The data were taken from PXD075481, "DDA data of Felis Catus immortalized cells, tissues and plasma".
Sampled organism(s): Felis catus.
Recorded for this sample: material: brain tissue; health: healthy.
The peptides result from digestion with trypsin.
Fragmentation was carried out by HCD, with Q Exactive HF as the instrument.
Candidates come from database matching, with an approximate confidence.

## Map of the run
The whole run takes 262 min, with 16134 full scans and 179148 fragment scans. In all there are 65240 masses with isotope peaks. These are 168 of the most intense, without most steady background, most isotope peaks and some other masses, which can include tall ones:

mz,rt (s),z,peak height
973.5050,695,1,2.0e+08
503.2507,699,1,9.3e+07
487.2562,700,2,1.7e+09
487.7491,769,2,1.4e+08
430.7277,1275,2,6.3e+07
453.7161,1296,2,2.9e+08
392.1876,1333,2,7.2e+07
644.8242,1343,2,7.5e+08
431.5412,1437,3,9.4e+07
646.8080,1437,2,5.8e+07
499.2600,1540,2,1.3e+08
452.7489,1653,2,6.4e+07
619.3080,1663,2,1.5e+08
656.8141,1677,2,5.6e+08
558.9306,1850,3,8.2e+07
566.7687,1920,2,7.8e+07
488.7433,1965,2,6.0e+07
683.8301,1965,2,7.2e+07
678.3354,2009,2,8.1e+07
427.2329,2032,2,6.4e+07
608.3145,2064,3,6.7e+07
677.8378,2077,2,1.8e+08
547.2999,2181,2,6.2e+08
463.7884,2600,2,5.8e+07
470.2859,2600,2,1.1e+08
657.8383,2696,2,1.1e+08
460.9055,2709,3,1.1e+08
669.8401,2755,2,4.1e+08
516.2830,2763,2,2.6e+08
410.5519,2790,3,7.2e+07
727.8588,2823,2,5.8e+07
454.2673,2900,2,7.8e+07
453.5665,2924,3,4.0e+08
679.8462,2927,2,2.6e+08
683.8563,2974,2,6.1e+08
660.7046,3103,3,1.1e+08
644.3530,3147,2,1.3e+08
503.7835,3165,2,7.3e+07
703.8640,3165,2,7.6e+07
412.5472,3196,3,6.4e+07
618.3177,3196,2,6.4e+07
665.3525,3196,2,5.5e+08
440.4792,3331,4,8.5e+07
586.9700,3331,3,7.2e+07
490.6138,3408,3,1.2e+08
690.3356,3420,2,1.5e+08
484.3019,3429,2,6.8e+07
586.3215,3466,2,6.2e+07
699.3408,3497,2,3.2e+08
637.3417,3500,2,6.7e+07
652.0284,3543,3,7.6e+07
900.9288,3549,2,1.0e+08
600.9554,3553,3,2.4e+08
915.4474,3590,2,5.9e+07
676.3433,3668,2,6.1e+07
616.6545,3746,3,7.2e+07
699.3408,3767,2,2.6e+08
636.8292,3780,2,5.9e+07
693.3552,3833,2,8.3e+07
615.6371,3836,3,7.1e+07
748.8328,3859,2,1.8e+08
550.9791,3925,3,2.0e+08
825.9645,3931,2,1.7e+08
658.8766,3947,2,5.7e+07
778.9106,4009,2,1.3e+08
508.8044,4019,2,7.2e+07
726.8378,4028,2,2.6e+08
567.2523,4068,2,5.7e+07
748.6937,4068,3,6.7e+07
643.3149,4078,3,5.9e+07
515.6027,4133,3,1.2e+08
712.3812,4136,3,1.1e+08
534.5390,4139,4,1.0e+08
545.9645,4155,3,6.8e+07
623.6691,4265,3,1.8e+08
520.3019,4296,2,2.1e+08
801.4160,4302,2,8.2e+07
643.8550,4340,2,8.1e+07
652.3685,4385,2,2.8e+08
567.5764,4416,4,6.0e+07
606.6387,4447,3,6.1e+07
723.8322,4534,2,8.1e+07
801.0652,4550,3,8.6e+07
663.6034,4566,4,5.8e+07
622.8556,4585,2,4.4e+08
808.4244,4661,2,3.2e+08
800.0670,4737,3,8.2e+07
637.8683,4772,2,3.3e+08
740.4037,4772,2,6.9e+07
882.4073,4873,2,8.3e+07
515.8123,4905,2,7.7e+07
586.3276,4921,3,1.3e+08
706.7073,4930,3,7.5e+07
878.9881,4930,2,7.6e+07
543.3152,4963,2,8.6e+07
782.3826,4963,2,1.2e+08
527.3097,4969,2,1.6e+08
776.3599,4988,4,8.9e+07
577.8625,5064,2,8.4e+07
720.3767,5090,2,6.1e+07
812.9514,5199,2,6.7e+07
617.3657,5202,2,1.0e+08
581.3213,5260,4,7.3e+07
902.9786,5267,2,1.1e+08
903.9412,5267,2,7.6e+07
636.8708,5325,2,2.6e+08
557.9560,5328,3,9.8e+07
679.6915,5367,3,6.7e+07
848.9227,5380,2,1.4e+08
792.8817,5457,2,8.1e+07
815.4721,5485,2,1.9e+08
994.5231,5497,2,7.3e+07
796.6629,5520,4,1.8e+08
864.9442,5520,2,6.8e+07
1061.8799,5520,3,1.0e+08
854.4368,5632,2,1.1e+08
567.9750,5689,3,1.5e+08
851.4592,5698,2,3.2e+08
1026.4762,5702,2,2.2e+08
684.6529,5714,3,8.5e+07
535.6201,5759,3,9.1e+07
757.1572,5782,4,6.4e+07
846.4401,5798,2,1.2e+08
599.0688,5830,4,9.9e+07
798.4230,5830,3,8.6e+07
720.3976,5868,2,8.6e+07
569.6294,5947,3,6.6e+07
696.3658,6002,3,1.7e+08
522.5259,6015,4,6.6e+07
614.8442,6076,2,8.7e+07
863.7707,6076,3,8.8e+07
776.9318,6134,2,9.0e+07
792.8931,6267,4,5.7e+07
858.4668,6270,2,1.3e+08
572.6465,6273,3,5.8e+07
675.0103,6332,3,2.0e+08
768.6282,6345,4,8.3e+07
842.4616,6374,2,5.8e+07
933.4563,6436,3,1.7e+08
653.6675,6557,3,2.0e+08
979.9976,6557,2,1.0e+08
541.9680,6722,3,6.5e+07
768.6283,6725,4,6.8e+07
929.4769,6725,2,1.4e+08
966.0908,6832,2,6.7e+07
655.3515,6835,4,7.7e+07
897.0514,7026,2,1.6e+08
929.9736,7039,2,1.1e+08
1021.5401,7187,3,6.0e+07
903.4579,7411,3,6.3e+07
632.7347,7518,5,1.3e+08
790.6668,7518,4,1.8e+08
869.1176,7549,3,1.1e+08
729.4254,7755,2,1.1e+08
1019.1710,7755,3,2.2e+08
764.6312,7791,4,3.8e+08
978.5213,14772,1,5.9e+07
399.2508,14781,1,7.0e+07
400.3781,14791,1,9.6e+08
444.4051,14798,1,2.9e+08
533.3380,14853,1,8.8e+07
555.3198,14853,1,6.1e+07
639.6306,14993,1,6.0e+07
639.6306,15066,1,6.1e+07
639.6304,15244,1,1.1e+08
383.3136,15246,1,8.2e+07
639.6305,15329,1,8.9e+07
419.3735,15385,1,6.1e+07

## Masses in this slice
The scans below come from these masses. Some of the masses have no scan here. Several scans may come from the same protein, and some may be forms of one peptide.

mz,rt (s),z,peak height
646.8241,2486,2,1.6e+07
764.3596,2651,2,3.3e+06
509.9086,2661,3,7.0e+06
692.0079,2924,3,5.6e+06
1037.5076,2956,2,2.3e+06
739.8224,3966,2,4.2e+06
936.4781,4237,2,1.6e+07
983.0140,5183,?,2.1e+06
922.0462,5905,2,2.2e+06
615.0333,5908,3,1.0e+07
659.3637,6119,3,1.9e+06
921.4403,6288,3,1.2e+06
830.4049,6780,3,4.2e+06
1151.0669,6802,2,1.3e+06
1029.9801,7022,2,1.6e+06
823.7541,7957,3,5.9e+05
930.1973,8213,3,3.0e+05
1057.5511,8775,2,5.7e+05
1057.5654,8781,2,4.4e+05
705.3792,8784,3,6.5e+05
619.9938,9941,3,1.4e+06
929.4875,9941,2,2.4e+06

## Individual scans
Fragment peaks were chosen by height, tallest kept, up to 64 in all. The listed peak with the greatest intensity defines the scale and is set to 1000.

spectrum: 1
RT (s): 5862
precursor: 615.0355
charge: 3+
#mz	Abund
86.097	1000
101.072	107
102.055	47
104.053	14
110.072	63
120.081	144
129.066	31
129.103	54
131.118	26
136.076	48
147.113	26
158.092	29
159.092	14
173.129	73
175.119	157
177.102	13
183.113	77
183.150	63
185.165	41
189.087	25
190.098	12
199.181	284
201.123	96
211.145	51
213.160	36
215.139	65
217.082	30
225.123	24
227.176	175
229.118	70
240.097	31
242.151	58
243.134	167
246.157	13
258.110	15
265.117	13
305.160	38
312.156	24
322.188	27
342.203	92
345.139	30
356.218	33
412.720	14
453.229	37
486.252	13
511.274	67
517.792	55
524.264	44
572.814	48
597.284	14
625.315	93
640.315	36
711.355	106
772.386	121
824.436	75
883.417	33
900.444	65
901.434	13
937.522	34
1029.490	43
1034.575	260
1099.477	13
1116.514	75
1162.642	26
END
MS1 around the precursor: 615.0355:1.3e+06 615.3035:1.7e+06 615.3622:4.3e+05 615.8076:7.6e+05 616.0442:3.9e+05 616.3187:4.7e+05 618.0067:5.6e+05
Candidate: ILIEVLQPLIAEHQAR (prob. 0.99)
From: Tryptophan--tRNA ligase, cytoplasmic (WARS1, A0ABI7XNA1)
Explained peaks: y(1) (175.119); y(2) (246.157); y(4) (511.274); y(5) (640.315); y(6) (711.355); y(7) (824.436); y(7)++ (412.720); y(8) (937.522); y(9) (1034.575); y(9)++ (517.792); y(10) (1162.642); b(2) (227.176); y(1)-NH3 (158.092); y(10)-H2O++ (572.814); a(2) (199.181); int. PL-CO (183.150); int. VL-CO (185.165); int. EV-CO (201.123); int. PL (211.145); int. VL (213.160); int. IE-CO (215.139); int. IE-H2O (225.123); int. EV (229.118); int. LQ (242.151); int. IE (243.134); int. IEV (342.203); int. LIE (356.218); immonium L/I (86.097); immonium Q (101.072); immonium E (102.055); immonium H (110.072)

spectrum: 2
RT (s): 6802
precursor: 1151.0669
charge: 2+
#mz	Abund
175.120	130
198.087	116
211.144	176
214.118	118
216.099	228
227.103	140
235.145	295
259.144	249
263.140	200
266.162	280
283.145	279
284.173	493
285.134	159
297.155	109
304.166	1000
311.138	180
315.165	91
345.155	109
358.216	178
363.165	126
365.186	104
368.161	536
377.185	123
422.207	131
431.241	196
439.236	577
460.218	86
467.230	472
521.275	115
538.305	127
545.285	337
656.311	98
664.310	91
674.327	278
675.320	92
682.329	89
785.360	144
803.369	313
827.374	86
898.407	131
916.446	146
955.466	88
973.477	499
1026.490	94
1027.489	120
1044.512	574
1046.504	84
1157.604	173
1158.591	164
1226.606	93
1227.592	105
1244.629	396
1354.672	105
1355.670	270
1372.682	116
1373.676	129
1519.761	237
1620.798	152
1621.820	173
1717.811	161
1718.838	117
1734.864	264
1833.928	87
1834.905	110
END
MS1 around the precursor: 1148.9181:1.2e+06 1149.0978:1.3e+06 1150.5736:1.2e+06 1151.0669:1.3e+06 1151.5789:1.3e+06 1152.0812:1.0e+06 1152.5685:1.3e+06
Candidate: VGFYVNTFQSIAGLEENFHK picked at isotope +1 (prob. 0.65); VGFYVN[Deamidated]TFQSIAGLEENFHK (prob. 0.15)
The extra dalton could be deamidation or an isotope peak.
From: Bridging integrator 1 (BIN1, A0ABI7YY02)
Explained peaks, assuming the first: y(2) (284.173); y(3) (431.241); y(4) (545.285); y(5) (674.327); y(6) (803.369); y(7) (916.446); y(8) (973.477); y(9) (1044.512); y(10) (1157.604); y(11) (1244.629); y(12) (1372.682); y(13) (1519.761); y(14) (1620.798); y(15) (1734.864); y(16) (1833.928); b(3) (304.166); b(4) (467.230); y(2)-H2O (266.162); y(5)-H2O (656.311); y(6)-H2O (785.360); y(8)-H2O (955.466); y(9)-H2O (1026.490); y(9)-NH3 (1027.489); y(11)-H2O (1226.606); y(11)-NH3 (1227.592); y(12)-H2O (1354.672); y(12)-NH3 (1355.670); y(15)-NH3 (1717.811); a(4) (439.236); int. NT-H2O (198.087); int. VN (214.118); int. NT (216.099); int. YV-CO (235.145); int. YV (263.140); int. FY-CO (283.145); int. FH (285.134); int. VNT-H2O (297.155); int. FY (311.138); int. VNT (315.165); int. NTF-H2O (345.155); int. NTF (363.165); int. GFY (368.161); int. YVN (377.185); y(12) M+1 (1373.676)

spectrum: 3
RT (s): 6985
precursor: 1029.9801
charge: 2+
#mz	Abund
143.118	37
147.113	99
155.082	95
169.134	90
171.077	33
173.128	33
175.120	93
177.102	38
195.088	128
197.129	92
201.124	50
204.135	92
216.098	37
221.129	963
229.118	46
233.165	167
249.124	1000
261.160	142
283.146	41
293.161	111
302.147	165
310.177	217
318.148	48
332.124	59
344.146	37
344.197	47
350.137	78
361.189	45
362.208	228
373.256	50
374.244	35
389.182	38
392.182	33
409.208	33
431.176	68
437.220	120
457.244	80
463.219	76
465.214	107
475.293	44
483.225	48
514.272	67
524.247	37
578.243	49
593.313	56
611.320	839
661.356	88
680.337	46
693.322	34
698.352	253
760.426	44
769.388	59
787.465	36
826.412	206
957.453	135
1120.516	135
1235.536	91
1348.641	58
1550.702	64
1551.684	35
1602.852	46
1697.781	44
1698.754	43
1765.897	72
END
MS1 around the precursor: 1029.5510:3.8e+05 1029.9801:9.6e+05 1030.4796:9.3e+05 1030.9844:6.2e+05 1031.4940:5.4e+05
Candidate: TFIFSDLDYMGASPGFYK (prob. 0.99)
From: Tryptophan--tRNA ligase, cytoplasmic (WARS1, A0ABI7XNA1)
Explained peaks: y(1) (147.113); y(2) (310.177); y(3) (457.244); y(4) (514.272); y(5) (611.320); y(6) (698.352); y(7) (769.388); y(8) (826.412); y(9) (957.453); y(10) (1120.516); y(11) (1235.536); b(2) (249.124); b(3) (362.208); y(6)-H2O (680.337); b(3)-H2O (344.197); b(6)-H2O (693.322); a(2) (221.129); int. PG (155.082); int. DL-CO (201.124); int. GAS (216.098); int. DL (229.118); int. FI-CO (233.165); int. FI (261.160); int. FSD-H2O (332.124); int. DLD (344.146); int. FSD (350.137); int. SPGF (389.182); int. LDY (392.182); int. SDLD (431.176); int. IFSD (463.219); int. PGFY (465.214)

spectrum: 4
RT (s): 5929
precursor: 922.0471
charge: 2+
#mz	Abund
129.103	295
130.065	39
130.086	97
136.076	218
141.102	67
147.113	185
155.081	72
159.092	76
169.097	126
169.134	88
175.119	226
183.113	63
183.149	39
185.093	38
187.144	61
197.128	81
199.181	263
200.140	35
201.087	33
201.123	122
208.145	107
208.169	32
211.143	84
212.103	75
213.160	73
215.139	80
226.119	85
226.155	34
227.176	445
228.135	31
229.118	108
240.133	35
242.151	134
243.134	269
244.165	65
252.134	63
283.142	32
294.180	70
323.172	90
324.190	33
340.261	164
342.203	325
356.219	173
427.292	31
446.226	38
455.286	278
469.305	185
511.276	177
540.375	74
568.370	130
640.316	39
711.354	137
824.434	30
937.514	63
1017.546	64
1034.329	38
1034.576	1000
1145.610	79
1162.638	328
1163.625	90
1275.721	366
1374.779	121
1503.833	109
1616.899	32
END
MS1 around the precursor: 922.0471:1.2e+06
Same neutral mass as scan 1, at another charge. Shared peaks include that scan's y(1), y(4), y(5), y(6), y(7), y(8), y(9) and y(10).
Candidate: ILIEVLQPLIAEHQAR (prob. 0.99)
From: Tryptophan--tRNA ligase, cytoplasmic (WARS1, A0ABI7XNA1)
Explained peaks: y(1) (175.119); y(4) (511.276); y(5) (640.316); y(6) (711.354); y(7) (824.434); y(8) (937.514); y(9) (1034.576); y(10) (1162.638); y(11) (1275.721); y(12) (1374.779); y(13) (1503.833); y(14) (1616.899); b(2) (227.176); b(3) (340.261); b(4) (469.305); b(5) (568.370); y(9)-NH3 (1017.546); y(10)-NH3 (1145.610); a(2) (199.181); a(5) (540.375); int. PL-CO (183.149); int. AE (201.087); int. EV-CO (201.123); int. PL (211.143); int. VL (213.160); int. IE-CO (215.139); int. QP (226.119); int. EV (229.118); int. LQ (242.151); int. IE (243.134); int. IEV-H2O (324.190); int. IEV (342.203); int. LIE (356.219); int. LIEV (455.286)

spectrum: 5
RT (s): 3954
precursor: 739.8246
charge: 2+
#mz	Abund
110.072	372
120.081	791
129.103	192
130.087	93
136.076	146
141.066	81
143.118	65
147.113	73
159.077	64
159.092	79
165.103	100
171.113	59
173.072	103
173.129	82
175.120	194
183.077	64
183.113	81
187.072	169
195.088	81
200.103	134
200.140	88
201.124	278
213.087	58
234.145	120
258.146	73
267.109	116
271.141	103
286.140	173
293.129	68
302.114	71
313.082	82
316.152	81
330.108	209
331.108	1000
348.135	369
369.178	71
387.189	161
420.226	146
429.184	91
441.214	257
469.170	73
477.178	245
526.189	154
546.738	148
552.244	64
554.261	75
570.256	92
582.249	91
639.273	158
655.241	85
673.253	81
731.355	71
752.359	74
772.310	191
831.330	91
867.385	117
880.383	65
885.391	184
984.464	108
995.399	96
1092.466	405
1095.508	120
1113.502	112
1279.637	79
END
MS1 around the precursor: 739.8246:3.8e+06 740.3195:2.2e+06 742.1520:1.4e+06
Candidate: DAVTENC[Carbamidomethyl]VQGEEK (prob. 0.90)
From: Muscarinic acetylcholine receptor (CHRM2, A0ABI7WXH9)
Explained peaks: y(1) (147.113); y(9) (1092.466); y(9)++ (546.738); b(2) (187.072); b(3) (286.140); b(4) (387.189); y(1)-H2O (129.103); y(1)-NH3 (130.087); b(4)-H2O (369.178); a(2) (159.077); a(3) (258.146)

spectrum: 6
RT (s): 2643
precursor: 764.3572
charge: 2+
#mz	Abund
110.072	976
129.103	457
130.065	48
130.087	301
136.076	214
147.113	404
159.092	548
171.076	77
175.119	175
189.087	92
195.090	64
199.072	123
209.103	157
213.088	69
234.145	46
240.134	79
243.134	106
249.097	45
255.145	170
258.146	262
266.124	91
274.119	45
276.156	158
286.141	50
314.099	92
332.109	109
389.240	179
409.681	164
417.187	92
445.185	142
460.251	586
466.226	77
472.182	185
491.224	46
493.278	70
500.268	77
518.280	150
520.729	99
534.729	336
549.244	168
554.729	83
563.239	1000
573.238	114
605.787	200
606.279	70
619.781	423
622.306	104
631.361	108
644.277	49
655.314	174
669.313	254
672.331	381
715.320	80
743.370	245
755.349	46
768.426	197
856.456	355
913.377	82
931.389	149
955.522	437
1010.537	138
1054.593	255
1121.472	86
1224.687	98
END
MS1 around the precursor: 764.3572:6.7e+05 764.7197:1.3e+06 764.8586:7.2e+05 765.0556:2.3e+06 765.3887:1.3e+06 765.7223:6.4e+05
Candidate: ESDWNQHLELEK (prob. 0.99)
From: Bridging integrator 1 (BIN1, A0ABI7YY02)
Explained peaks: y(1) (147.113); y(2) (276.156); y(3) (389.240); y(4) (518.280); y(5) (631.361); y(6) (768.426); y(8) (1010.537); b(3) (332.109); y(1)-H2O (129.103); y(1)-NH3 (130.087); y(2)-H2O (258.146); y(4)-H2O (500.268); b(2)-H2O (199.072); b(3)-H2O (314.099); b(9)-H2O (1121.472); a(2) (189.087); parent-H2O++ (755.349); int. HLEL (493.278); immonium H (110.072); immonium W (159.092)

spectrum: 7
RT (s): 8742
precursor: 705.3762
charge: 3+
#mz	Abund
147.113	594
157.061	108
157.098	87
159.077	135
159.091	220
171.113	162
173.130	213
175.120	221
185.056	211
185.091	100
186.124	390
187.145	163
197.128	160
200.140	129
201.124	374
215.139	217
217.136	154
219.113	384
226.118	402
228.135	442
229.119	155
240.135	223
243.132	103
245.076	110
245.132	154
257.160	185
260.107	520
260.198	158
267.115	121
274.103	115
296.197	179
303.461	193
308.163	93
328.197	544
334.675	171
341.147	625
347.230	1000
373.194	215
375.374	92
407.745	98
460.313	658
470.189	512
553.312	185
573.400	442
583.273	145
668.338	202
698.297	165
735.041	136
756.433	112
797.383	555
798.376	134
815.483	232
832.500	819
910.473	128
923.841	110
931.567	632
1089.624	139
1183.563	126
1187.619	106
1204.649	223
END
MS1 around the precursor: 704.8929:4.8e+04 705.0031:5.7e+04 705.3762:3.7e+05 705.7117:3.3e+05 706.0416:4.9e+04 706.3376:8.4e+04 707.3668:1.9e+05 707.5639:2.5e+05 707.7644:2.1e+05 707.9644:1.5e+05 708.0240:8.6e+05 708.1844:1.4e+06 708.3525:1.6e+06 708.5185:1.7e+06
Candidate: AGKAPQDEIDSAVQMLLSLK (prob. 0.99)
From: Tryptophan--tRNA ligase, cytoplasmic (WARS1, A0ABI7XNA1)
Explained peaks: y(1) (147.113); y(2) (260.198); y(3) (347.230); y(4) (460.313); y(5) (573.400); y(7) (832.500); y(8) (931.567); y(10) (1089.624); y(11) (1204.649); b(3) (257.160); b(4) (328.197); b(6) (553.312); b(7) (668.338); b(7)++ (334.675); b(8) (797.383); b(9) (910.473); b(12) (1183.563); y(7)-NH3 (815.483); y(7)-H2O++ (407.745); b(3)-NH3 (240.135); b(12)-H2O++ (583.273); int. SA (159.077); int. AV (171.113); int. LS-CO (173.130); int. GK (186.124); int. KA (200.140); int. LS (201.124); int. ML-CO (217.136); int. PQ (226.118); int. VQ (228.135); int. ID (229.119); int. DE (245.076); int. ML (245.132); int. QM (260.107); int. DSA (274.103); int. PQD (341.147); int. QML (373.194); int. PQDE (470.189); int. PQDEID (698.297)

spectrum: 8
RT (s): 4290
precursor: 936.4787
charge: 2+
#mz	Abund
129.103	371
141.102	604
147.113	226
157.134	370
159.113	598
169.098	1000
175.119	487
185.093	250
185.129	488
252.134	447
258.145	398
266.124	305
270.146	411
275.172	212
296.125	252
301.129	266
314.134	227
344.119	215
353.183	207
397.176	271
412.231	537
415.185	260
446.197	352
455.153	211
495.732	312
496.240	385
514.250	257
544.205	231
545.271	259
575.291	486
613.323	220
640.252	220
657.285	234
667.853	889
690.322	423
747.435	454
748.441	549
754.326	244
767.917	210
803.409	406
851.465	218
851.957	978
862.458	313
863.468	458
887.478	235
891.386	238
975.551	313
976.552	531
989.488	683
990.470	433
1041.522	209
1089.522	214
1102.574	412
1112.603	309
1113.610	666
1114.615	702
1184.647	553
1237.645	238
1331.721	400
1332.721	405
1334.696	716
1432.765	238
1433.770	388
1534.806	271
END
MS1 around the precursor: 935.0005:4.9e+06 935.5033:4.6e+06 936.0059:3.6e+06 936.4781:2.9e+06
Candidate: IAENNDLLWLDYHQK (prob. 0.99)
From: Bridging integrator 1 (BIN1, A0ABI7YY02)
Explained peaks: y(1) (147.113); y(2) (275.172); y(3) (412.231); y(4) (575.291); y(5) (690.322); y(6) (803.409); y(7) (989.488); y(8) (1102.574); b(2) (185.129); b(6) (657.285); y(1)-H2O (129.103); y(2)-NH3 (258.145); b(6)-NH3 (640.252); a(2) (157.134); int. NND (344.119)

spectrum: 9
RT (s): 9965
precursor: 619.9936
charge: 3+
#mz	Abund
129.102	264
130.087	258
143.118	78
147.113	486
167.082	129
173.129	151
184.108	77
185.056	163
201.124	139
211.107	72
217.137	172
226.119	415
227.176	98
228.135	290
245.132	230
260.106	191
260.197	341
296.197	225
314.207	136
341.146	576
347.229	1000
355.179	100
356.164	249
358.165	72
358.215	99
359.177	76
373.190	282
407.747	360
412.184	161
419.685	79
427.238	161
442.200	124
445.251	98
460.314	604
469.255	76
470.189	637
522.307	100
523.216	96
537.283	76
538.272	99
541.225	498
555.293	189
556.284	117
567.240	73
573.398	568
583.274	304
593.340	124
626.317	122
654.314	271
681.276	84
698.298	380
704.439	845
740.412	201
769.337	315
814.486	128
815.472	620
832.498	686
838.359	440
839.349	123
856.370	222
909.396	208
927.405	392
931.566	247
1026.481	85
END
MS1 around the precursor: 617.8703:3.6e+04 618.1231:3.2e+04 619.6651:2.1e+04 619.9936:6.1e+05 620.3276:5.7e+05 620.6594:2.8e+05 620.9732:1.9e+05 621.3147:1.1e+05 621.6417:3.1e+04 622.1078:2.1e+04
Relative to scan 7, the neutral mass is about 256.15 Da lighter. Shared peaks include scan 7's y(1), y(2), y(3), y(4), y(5), y(7) and y(8). Moved by the same mass: that scan's b(7) to 412.184 (b(4) here), b(8) to 541.225 (b(5) here), b(9) to 654.314 (b(6) here), b(12) to 927.405 (b(9) here).
Candidate: APQDEIDSAVQMLLSLK (prob. 0.99)
From: Tryptophan--tRNA ligase, cytoplasmic (WARS1, A0ABI7XNA1)
Explained peaks: y(1) (147.113); y(2) (260.197); y(3) (347.229); y(4) (460.314); y(5) (573.398); y(6) (704.439); y(7) (832.498); y(8) (931.566); b(4) (412.184); b(5) (541.225); b(6) (654.314); b(7) (769.337); b(8) (856.370); b(9) (927.405); b(10) (1026.481); y(1)-H2O (129.102); y(1)-NH3 (130.087); y(7)-H2O (814.486); y(7)-NH3 (815.472); y(7)-H2O++ (407.747); b(5)-H2O (523.216); b(8)-H2O (838.359); b(8)-NH3 (839.349); b(9)-H2O (909.396); a(6) (626.317); int. LS-CO (173.129); int. LS (201.124); int. ML-CO (217.137); int. PQ (226.119); int. LL (227.176); int. VQ (228.135); int. ML (245.132); int. QM (260.106); int. LLS-H2O (296.197); int. LLS (314.207); int. PQD (341.146); int. MLL (358.215); int. VQM (359.177); int. QML (373.190); int. MLLS (445.251); int. PQDE (470.189); int. PQDEI (583.274); int. PQDEID (698.298)

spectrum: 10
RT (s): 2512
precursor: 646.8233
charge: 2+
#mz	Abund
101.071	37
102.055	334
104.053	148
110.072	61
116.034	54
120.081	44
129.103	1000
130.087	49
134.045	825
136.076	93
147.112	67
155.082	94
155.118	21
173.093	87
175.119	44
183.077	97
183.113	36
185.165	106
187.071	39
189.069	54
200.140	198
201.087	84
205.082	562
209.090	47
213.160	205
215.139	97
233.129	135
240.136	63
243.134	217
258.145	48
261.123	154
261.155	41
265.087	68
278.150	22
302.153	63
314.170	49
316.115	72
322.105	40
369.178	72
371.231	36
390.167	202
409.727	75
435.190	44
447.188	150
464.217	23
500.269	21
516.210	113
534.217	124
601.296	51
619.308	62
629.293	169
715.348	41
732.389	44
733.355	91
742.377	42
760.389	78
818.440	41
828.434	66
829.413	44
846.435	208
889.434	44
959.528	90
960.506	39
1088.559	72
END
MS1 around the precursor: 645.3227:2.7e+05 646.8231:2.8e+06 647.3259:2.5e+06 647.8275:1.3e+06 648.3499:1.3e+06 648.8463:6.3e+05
Candidate: AKPYEGSILEAD (prob. 0.98)
From: Glutamate dehydrogenase 1, mitochondrial (GLUD1, A0ABI7WMV6)
Explained peaks: y(1) (134.045); y(2) (205.082); b(2) (200.140); b(7) (733.355); b(8) (846.435); b(9) (959.528); b(10) (1088.559); y(1)-H2O (116.034); y(2)-H2O (187.071); y(3)-H2O (316.115); b(2)-NH3 (183.113); b(6)-NH3 (629.293); b(7)-H2O (715.348); b(8)-H2O (828.434); b(8)-NH3 (829.413); a(8) (818.440); int. GSI-H2O (240.136); int. GSI (258.145); int. LEA (314.170); int. GSIL (371.231); int. PYE (390.167); int. PYEG (447.188); int. PYEGS (534.217); immonium E (102.055); immonium Y (136.076)

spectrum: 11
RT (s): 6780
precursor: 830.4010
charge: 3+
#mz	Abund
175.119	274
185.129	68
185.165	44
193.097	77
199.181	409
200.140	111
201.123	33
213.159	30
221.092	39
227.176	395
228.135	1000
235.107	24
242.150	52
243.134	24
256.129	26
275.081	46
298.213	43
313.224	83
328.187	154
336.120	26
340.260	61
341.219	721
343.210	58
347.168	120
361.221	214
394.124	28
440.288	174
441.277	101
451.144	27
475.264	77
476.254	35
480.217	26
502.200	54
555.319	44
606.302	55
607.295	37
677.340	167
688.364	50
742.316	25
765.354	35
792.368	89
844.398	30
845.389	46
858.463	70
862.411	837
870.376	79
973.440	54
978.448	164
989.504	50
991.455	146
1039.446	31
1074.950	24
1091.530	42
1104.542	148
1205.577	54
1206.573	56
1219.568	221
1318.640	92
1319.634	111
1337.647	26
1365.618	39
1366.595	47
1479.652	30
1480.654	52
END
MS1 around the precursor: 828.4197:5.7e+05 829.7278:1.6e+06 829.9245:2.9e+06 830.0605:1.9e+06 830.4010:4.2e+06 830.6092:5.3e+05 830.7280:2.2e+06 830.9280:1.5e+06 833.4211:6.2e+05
Candidate: HQDVFDQPALNSFMGLGQAAWR picked at isotope +1 (prob. 0.65)
From: Fumarylacetoacetase (FAH, A0ABI7ZMZ2), if the peptide is right
Explained peaks: y(1) (175.119); y(6) (688.364); y(8) (858.463); y(9) (989.504); y(12) (1337.647); b(4) (480.217); b(6) (742.316); b(7) (870.376); y(11)-H2O (1205.577); y(11)-NH3 (1206.573); y(12)-H2O (1319.634)

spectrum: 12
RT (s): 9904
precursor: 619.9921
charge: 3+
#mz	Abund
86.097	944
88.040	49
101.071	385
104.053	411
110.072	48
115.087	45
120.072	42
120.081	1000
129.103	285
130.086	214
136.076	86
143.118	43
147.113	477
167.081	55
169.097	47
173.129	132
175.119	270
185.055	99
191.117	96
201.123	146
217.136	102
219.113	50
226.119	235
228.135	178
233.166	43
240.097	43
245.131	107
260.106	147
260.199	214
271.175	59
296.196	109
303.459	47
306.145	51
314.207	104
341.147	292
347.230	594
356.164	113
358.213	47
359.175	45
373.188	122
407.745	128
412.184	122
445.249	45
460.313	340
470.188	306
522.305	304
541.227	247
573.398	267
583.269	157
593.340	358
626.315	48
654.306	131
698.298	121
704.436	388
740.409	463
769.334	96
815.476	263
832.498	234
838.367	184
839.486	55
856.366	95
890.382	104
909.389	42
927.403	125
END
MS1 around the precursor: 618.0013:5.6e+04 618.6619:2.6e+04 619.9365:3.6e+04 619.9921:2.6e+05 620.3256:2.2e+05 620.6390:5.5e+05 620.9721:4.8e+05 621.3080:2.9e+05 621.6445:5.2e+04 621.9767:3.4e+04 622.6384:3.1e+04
The same precursor as scan 9. Shared peaks include that scan's b(9), y(1), y(2), y(3), y(4), y(5), y(6) and y(7).
Candidate: APQDEIDSAVQMLLSLK (prob. 0.99)
From: Tryptophan--tRNA ligase, cytoplasmic (WARS1, A0ABI7XNA1)
Explained peaks: y(1) (147.113); y(2) (260.199); y(3) (347.230); y(4) (460.313); y(5) (573.398); y(6) (704.436); y(7) (832.498); b(2) (169.097); b(4) (412.184); b(5) (541.227); b(6) (654.306); b(7) (769.334); b(8) (856.366); b(9) (927.403); y(1)-H2O (129.103); y(1)-NH3 (130.086); y(7)-NH3 (815.476); y(7)-H2O++ (407.745); b(8)-H2O (838.367); b(9)-H2O (909.389); a(6) (626.315); int. LS-CO (173.129); int. LS (201.123); int. ML-CO (217.136); int. PQ (226.119); int. VQ (228.135); int. ML (245.131); int. QM (260.106); int. LLS-H2O (296.196); int. LLS (314.207); int. PQD (341.147); int. VQM (359.175); int. QML (373.188); int. MLLS (445.249); int. PQDE (470.188); int. PQDEI (583.269); int. PQDEID (698.298); immonium L/I (86.097); immonium D (88.040); immonium Q (101.071); immonium M (104.053)

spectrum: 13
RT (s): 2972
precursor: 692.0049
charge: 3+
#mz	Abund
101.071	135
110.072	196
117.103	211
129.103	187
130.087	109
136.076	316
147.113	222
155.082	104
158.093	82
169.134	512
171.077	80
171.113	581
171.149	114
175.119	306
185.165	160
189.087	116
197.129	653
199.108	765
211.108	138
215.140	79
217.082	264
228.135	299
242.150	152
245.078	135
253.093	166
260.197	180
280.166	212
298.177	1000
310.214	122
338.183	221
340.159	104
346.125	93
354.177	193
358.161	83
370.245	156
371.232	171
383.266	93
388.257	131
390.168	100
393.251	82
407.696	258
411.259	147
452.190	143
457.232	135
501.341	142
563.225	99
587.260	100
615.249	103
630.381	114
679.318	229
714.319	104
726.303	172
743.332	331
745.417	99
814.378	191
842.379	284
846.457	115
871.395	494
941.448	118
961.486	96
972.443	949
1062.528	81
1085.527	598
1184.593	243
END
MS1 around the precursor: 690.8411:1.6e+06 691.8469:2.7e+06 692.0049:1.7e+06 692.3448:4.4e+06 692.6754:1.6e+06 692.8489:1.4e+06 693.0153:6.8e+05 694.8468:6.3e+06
Candidate: VQAQHDYVATDTDELQLK (prob. 0.99)
From: Bridging integrator 1 (BIN1, A0ABI7YY02)
Explained peaks: y(1) (147.113); y(2) (260.197); y(3) (388.257); y(4) (501.341); y(5) (630.381); y(6) (745.417); y(7) (846.457); y(8) (961.486); y(9) (1062.528); b(2) (228.135); b(6) (679.318); b(6)++ (340.159); b(7) (842.379); b(8) (941.448); y(1)-H2O (129.103); y(1)-NH3 (130.087); y(3)-H2O (370.245); y(3)-NH3 (371.232); b(2)-NH3 (211.108); int. TDE (346.125); int. DEL (358.161); int. AQHD (452.190); immonium Q (101.071); immonium H (110.072); immonium Y (136.076)

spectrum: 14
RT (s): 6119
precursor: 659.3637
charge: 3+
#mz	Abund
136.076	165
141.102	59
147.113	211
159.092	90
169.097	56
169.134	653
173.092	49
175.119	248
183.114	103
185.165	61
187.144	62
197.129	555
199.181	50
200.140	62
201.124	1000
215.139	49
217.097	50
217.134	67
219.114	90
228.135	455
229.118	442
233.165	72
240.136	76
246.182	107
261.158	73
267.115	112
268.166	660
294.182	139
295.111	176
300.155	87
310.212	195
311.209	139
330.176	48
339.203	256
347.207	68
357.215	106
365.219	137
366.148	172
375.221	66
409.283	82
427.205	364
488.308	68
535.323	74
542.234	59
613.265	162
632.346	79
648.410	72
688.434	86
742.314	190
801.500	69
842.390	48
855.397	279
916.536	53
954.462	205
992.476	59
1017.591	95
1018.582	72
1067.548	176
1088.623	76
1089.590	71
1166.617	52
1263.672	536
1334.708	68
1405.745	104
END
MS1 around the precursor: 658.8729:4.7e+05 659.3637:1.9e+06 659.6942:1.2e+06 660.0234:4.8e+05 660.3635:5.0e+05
Candidate: GGLFPVAAPVLVIEADHDR (prob. 0.99)
From: Deoxynucleoside kinase domain-containing protein (TK2, A0ABI7W428)
Explained peaks: y(1) (175.119); y(3) (427.205); y(4) (542.234); y(5) (613.265); y(6) (742.314); y(7) (855.397); y(8) (954.462); y(9) (1067.548); y(10) (1166.617); y(11) (1263.672); y(12) (1334.708); y(13) (1405.745); b(3) (228.135); a(3) (200.140); int. AAP (240.136); int. PVA (268.166); int. PVL (310.212); int. PVAA (339.203); int. PVLV (409.283); int. PVAAPV (535.323)
Likely co-fragmented peptide: DLATDLSLIEVK (2+), giving y(1) (147.113); b(2) (229.118); y(2) (246.182); b(3) (300.155); y(4) (488.308); y(8) (916.536); y(10) (1088.623)

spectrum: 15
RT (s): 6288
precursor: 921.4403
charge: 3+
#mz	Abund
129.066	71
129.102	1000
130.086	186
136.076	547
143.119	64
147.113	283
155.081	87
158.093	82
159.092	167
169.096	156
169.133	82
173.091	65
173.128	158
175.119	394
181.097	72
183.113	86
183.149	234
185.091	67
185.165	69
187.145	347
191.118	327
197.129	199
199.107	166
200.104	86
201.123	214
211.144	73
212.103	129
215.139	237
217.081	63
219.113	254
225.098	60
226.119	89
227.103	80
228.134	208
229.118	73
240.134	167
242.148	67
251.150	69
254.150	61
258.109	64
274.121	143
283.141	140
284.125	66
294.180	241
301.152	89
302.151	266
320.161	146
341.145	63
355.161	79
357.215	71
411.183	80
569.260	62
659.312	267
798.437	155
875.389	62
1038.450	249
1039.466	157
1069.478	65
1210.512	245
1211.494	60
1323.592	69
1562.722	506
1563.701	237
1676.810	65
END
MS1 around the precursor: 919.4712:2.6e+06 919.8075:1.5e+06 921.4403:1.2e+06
Candidate: AFTAQASAAMHLPAAIGDYTDFYSSR (prob. 0.90)
From: Fumarylacetoacetase (FAH, A0ABI7ZMZ2)
Explained peaks: y(1) (175.119); y(5) (659.312); y(7) (875.389); y(8) (1038.450); y(10) (1210.512); y(11) (1323.592); y(14) (1562.722); b(2) (219.113); b(3) (320.161); y(1)-NH3 (158.093); b(3)-H2O (302.151); b(11)-H2O (1069.478); a(2) (191.118); int. PAA (240.134); int. AIG (242.148); int. AAM (274.121); int. TAQ-H2O (283.141); int. TAQ (301.152); int. AAMH (411.183); immonium Y (136.076)

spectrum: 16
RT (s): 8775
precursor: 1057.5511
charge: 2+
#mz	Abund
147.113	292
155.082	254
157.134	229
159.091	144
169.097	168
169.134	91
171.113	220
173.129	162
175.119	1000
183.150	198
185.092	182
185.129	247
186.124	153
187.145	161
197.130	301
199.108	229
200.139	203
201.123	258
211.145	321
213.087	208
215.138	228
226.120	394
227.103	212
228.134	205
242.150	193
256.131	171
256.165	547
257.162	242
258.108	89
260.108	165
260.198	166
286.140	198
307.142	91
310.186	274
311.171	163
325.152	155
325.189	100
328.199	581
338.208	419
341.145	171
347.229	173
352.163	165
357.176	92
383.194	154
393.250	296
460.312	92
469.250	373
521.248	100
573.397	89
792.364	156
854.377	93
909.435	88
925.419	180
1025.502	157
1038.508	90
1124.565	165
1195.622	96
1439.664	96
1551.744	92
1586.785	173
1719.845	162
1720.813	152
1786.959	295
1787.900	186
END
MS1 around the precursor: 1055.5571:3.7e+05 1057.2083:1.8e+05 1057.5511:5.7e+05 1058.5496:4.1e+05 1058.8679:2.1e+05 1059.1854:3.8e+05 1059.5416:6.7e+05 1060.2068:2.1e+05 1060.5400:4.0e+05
Same neutral mass as scan 7, at another charge. The peaks in common include that scan's b(3), b(4), y(1), y(2), y(3), y(4) and y(5).
Candidate: AGKAPQDEIDSAVQMLLSLK (prob. 0.90)
From: Tryptophan--tRNA ligase, cytoplasmic (WARS1, A0ABI7XNA1)
Explained peaks: y(1) (147.113); y(2) (260.198); y(3) (347.229); y(4) (460.312); y(5) (573.397); y(16) (1786.959); b(3) (257.162); b(4) (328.199); b(10) (1025.502); b(4)-H2O (310.186); b(4)-NH3 (311.171)

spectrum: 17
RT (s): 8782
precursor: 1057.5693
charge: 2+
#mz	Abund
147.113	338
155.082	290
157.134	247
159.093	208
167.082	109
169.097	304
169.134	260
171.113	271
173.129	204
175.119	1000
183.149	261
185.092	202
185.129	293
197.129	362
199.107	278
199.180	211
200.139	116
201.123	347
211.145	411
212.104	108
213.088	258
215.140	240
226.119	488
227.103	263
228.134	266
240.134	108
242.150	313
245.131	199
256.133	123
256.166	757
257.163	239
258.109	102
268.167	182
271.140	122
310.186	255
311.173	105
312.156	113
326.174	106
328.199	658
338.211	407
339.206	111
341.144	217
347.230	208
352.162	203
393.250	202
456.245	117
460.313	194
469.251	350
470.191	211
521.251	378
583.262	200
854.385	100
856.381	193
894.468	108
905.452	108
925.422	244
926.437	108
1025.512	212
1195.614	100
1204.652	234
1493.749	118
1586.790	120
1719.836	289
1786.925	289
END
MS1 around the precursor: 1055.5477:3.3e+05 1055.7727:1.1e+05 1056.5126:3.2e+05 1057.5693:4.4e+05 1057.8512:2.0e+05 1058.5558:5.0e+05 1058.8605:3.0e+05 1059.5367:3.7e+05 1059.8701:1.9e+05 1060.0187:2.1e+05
The same neutral mass as scan 7, in a different charge state. Recurring here: scan 7's b(3), b(4), y(1), y(3), y(4) and y(11).
Candidate: AGKAPQDEIDSAVQMLLSLK (prob. 0.90)
From: Tryptophan--tRNA ligase, cytoplasmic (WARS1, A0ABI7XNA1)
Explained peaks: y(1) (147.113); y(3) (347.230); y(4) (460.313); y(11) (1204.652); y(16) (1786.925); b(3) (257.163); b(4) (328.199); b(3)-NH3 (240.134); b(4)-H2O (310.186); b(4)-NH3 (311.173)

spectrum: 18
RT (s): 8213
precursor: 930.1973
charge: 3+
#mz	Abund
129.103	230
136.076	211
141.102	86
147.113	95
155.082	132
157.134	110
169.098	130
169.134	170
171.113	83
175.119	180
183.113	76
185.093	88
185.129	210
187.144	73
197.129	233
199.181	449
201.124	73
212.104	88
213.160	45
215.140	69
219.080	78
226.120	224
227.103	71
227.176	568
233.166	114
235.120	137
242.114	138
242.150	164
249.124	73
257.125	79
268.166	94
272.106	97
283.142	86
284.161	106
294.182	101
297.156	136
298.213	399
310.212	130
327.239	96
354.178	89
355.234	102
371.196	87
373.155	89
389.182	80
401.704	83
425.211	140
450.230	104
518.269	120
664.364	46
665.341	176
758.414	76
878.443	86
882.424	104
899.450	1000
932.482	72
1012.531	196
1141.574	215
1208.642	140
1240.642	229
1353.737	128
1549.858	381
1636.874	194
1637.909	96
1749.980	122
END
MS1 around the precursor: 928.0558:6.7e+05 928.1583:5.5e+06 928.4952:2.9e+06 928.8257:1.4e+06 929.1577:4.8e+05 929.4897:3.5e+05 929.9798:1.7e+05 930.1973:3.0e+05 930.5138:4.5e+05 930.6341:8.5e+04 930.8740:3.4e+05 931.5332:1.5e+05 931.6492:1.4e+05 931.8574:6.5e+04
Candidate: IIALGPAGAQFLSPVIVEIPHFASQGR (prob. 0.99)
From: Ankyrin 1 (ANK1, A0ABI8A0S6)
Explained peaks: y(1) (175.119); y(5) (518.269); y(6) (665.341); y(7)++ (401.704); y(8) (899.450); y(8)++ (450.230); y(9) (1012.531); y(10) (1141.574); y(11) (1240.642); y(12) (1353.737); y(14) (1549.858); y(15) (1636.874); y(16) (1749.980); b(2) (227.176); b(3) (298.213); y(8)-NH3 (882.424); a(2) (199.181); int. PA-CO (141.102); int. GP (155.082); int. IA-CO (157.134); int. PA (169.098); int. PV-CO (169.134); int. LG (171.113); int. LS-H2O (183.113); int. SP (185.093); int. IA (185.129); int. PV (197.129); int. LS (201.124); int. VI (213.160); int. GPA (226.120); int. PH (235.120); int. ALG (242.150); int. GAQ (257.125); int. LGP (268.166); int. GPAG (283.142); int. SPV (284.161); int. PAGA (297.156); int. PVI (310.212); int. IALG (355.234)

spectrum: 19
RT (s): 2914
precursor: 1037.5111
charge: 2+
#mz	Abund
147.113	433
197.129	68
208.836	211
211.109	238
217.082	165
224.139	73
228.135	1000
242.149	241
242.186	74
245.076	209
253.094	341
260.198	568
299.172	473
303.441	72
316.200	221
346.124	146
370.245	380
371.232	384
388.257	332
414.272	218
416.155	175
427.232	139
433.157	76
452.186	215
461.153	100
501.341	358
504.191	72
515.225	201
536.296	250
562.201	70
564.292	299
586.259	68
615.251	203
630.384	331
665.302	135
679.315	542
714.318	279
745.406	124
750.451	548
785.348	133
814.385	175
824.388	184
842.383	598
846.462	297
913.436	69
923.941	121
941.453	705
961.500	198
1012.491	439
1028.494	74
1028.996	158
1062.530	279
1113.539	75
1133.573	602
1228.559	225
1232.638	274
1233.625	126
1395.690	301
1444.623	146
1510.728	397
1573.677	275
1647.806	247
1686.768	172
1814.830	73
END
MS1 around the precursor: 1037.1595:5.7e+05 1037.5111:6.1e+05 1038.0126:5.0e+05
Same neutral mass as scan 13, at another charge. The peaks in common include scan 13's y(2), y(3), y(4), y(5), y(6), y(7), y(8) and y(9).
Candidate: VQAQHDYVATDTDELQLK (prob. 0.99)
From: Bridging integrator 1 (BIN1, A0ABI7YY02)
Explained peaks: y(1) (147.113); y(2) (260.198); y(3) (388.257); y(4) (501.341); y(5) (630.384); y(6) (745.406); y(7) (846.462); y(8) (961.500); y(9) (1062.530); y(10) (1133.573); y(11) (1232.638); y(12) (1395.690); y(13) (1510.728); y(14) (1647.806); y(14)++ (824.388); y(16)++ (923.941); b(2) (228.135); b(3) (299.172); b(4) (427.232); b(5) (564.292); b(6) (679.315); b(7) (842.383); b(8) (941.453); b(9) (1012.491); b(10) (1113.539); b(11) (1228.559); b(12)++ (665.302); b(13) (1444.623); b(14) (1573.677); b(15) (1686.768); b(16) (1814.830); y(2)-H2O (242.186); y(3)-H2O (370.245); y(3)-NH3 (371.232); b(2)-NH3 (211.109); b(13)-NH3++ (714.318); a(5) (536.296); a(7) (814.385); parent-H2O++ (1028.494); parent-NH3++ (1028.996); int. TD (217.082); int. LQ (242.149); int. DE (245.076); int. HD (253.094); int. TDE (346.124); int. HDY (416.155); int. TDTD (433.157); int. DTDE (461.153); int. HDYV (515.225)

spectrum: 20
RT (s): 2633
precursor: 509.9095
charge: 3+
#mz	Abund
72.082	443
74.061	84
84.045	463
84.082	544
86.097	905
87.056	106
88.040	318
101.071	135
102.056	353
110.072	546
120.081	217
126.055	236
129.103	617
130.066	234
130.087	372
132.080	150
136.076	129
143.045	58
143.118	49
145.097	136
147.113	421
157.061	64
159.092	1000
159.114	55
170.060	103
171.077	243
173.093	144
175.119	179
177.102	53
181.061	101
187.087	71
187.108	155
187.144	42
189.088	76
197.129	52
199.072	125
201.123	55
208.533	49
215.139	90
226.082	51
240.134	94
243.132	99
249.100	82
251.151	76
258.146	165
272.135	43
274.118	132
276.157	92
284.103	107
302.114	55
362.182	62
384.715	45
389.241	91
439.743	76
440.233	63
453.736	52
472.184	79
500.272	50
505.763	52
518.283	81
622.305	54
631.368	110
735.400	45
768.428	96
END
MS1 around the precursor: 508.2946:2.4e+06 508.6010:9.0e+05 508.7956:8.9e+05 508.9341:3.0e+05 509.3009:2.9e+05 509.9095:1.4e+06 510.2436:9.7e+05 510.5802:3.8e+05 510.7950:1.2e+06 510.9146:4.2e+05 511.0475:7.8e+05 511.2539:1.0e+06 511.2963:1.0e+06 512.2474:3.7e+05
The same neutral mass as scan 6, in a different charge state and at about the same time. The peaks in common include scan 6's y(1), y(2), y(3), y(4), y(5) and y(6).
Candidate: ESDWNQHLELEK (prob. 0.99)
From: Bridging integrator 1 (BIN1, A0ABI7YY02)
Explained peaks: y(1) (147.113); y(1)++ (74.061); y(2) (276.157); y(3) (389.241); y(4) (518.283); y(5) (631.368); y(6) (768.428); y(6)++ (384.715); y(8)++ (505.763); y(1)-H2O (129.103); y(1)-NH3 (130.087); y(2)-H2O (258.146); y(4)-H2O (500.272); y(7)-H2O++ (439.743); y(7)-NH3++ (440.233); b(2)-H2O (199.072); a(1) (102.056); a(2) (189.088); int. HL (251.151); int. DW-CO (274.118); int. DW (302.114); immonium E-H2O (84.045); immonium K-NH3 (84.082); immonium L/I (86.097); immonium N (87.056); immonium D (88.040); immonium Q (101.071); immonium H (110.072); immonium W (159.092)

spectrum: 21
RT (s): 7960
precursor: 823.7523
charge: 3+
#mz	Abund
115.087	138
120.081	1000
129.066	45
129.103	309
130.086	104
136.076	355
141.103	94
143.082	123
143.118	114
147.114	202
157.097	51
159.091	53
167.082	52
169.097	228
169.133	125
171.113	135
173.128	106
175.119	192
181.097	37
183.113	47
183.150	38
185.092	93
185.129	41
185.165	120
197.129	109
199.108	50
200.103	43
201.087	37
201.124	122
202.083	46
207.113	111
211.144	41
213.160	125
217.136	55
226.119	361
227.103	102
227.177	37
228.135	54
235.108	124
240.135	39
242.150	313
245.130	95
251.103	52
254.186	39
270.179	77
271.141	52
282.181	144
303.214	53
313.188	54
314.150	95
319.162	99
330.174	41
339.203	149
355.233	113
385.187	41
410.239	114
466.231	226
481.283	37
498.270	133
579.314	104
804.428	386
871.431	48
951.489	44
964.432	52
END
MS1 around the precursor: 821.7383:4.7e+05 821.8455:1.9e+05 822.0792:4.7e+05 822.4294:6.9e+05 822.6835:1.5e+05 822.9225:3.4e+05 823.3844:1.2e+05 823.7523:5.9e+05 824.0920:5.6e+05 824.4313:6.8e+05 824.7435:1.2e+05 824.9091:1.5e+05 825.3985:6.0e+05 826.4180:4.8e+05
Candidate: ISFPAIQAAPSFSNSFPQIFGDK (prob. 0.90)
From: Tryptophan--tRNA ligase, cytoplasmic (WARS1, A0ABI7XNA1)
Explained peaks: y(1) (147.114); y(3) (319.162); y(4) (466.231); y(5) (579.314); y(7) (804.428); y(8) (951.489); b(2) (201.124); y(1)-H2O (129.103); y(1)-NH3 (130.086); b(2)-H2O (183.113); b(5)-H2O (498.270); a(2) (173.128); int. AAP (240.135); int. QAA (271.141); int. PAI (282.181); int. AIQ (313.188); int. PQI (339.203); int. PAIQ (410.239); immonium F (120.081)

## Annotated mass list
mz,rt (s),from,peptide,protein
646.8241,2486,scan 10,AKPYEGSILEAD,GLUD1
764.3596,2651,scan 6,ESDWNQHLELEK,BIN1
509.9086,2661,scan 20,ESDWNQHLELEK,BIN1
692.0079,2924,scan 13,VQAQHDYVATDTDELQLK,BIN1
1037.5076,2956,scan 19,VQAQHDYVATDTDELQLK,BIN1
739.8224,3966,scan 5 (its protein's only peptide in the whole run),DAVTENC[Carbamidomethyl]VQGEEK,CHRM2 (rests on one peptide)
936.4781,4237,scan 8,IAENNDLLWLDYHQK,BIN1
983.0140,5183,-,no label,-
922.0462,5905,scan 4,ILIEVLQPLIAEHQAR,WARS1
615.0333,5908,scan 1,ILIEVLQPLIAEHQAR,WARS1
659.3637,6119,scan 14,GGLFPVAAPVLVIEADHDR,TK2
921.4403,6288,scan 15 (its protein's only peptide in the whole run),AFTAQASAAMHLPAAIGDYTDFYSSR,FAH (rests on one peptide)
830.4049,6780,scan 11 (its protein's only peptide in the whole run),HQDVFDQPALNSFMGLGQAAWR picked at isotope +1 (uncertain),"FAH, if the peptide is right (rests on one peptide)"
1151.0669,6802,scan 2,VGFYVNTFQSIAGLEENFHK picked at isotope +1 (uncertain),BIN1
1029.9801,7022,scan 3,TFIFSDLDYMGASPGFYK,WARS1
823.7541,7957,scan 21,ISFPAIQAAPSFSNSFPQIFGDK,WARS1
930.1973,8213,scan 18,IIALGPAGAQFLSPVIVEIPHFASQGR,ANK1
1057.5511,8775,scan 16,AGKAPQDEIDSAVQMLLSLK,WARS1
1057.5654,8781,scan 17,AGKAPQDEIDSAVQMLLSLK,WARS1
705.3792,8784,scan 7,AGKAPQDEIDSAVQMLLSLK,WARS1
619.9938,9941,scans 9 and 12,APQDEIDSAVQMLLSLK,WARS1
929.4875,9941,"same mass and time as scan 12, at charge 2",APQDEIDSAVQMLLSLK,WARS1

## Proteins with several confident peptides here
- Scans 1, 3, 4, 7, 9, 12, 16, 17 and 21: 5 peptides of Tryptophan--tRNA ligase, cytoplasmic (WARS1, A0ABI7XNA1). These scans cover residues 33-52, 237-254, 283-305 and 438-453 of its 476 residues.
- Scans 2, 6, 8, 13, 19 and 20: 4 peptides of Bridging integrator 1 (BIN1, A0ABI7YY02). These scans cover residues 103-117, 235-254, 540-557 and 583-594 of its 608 residues.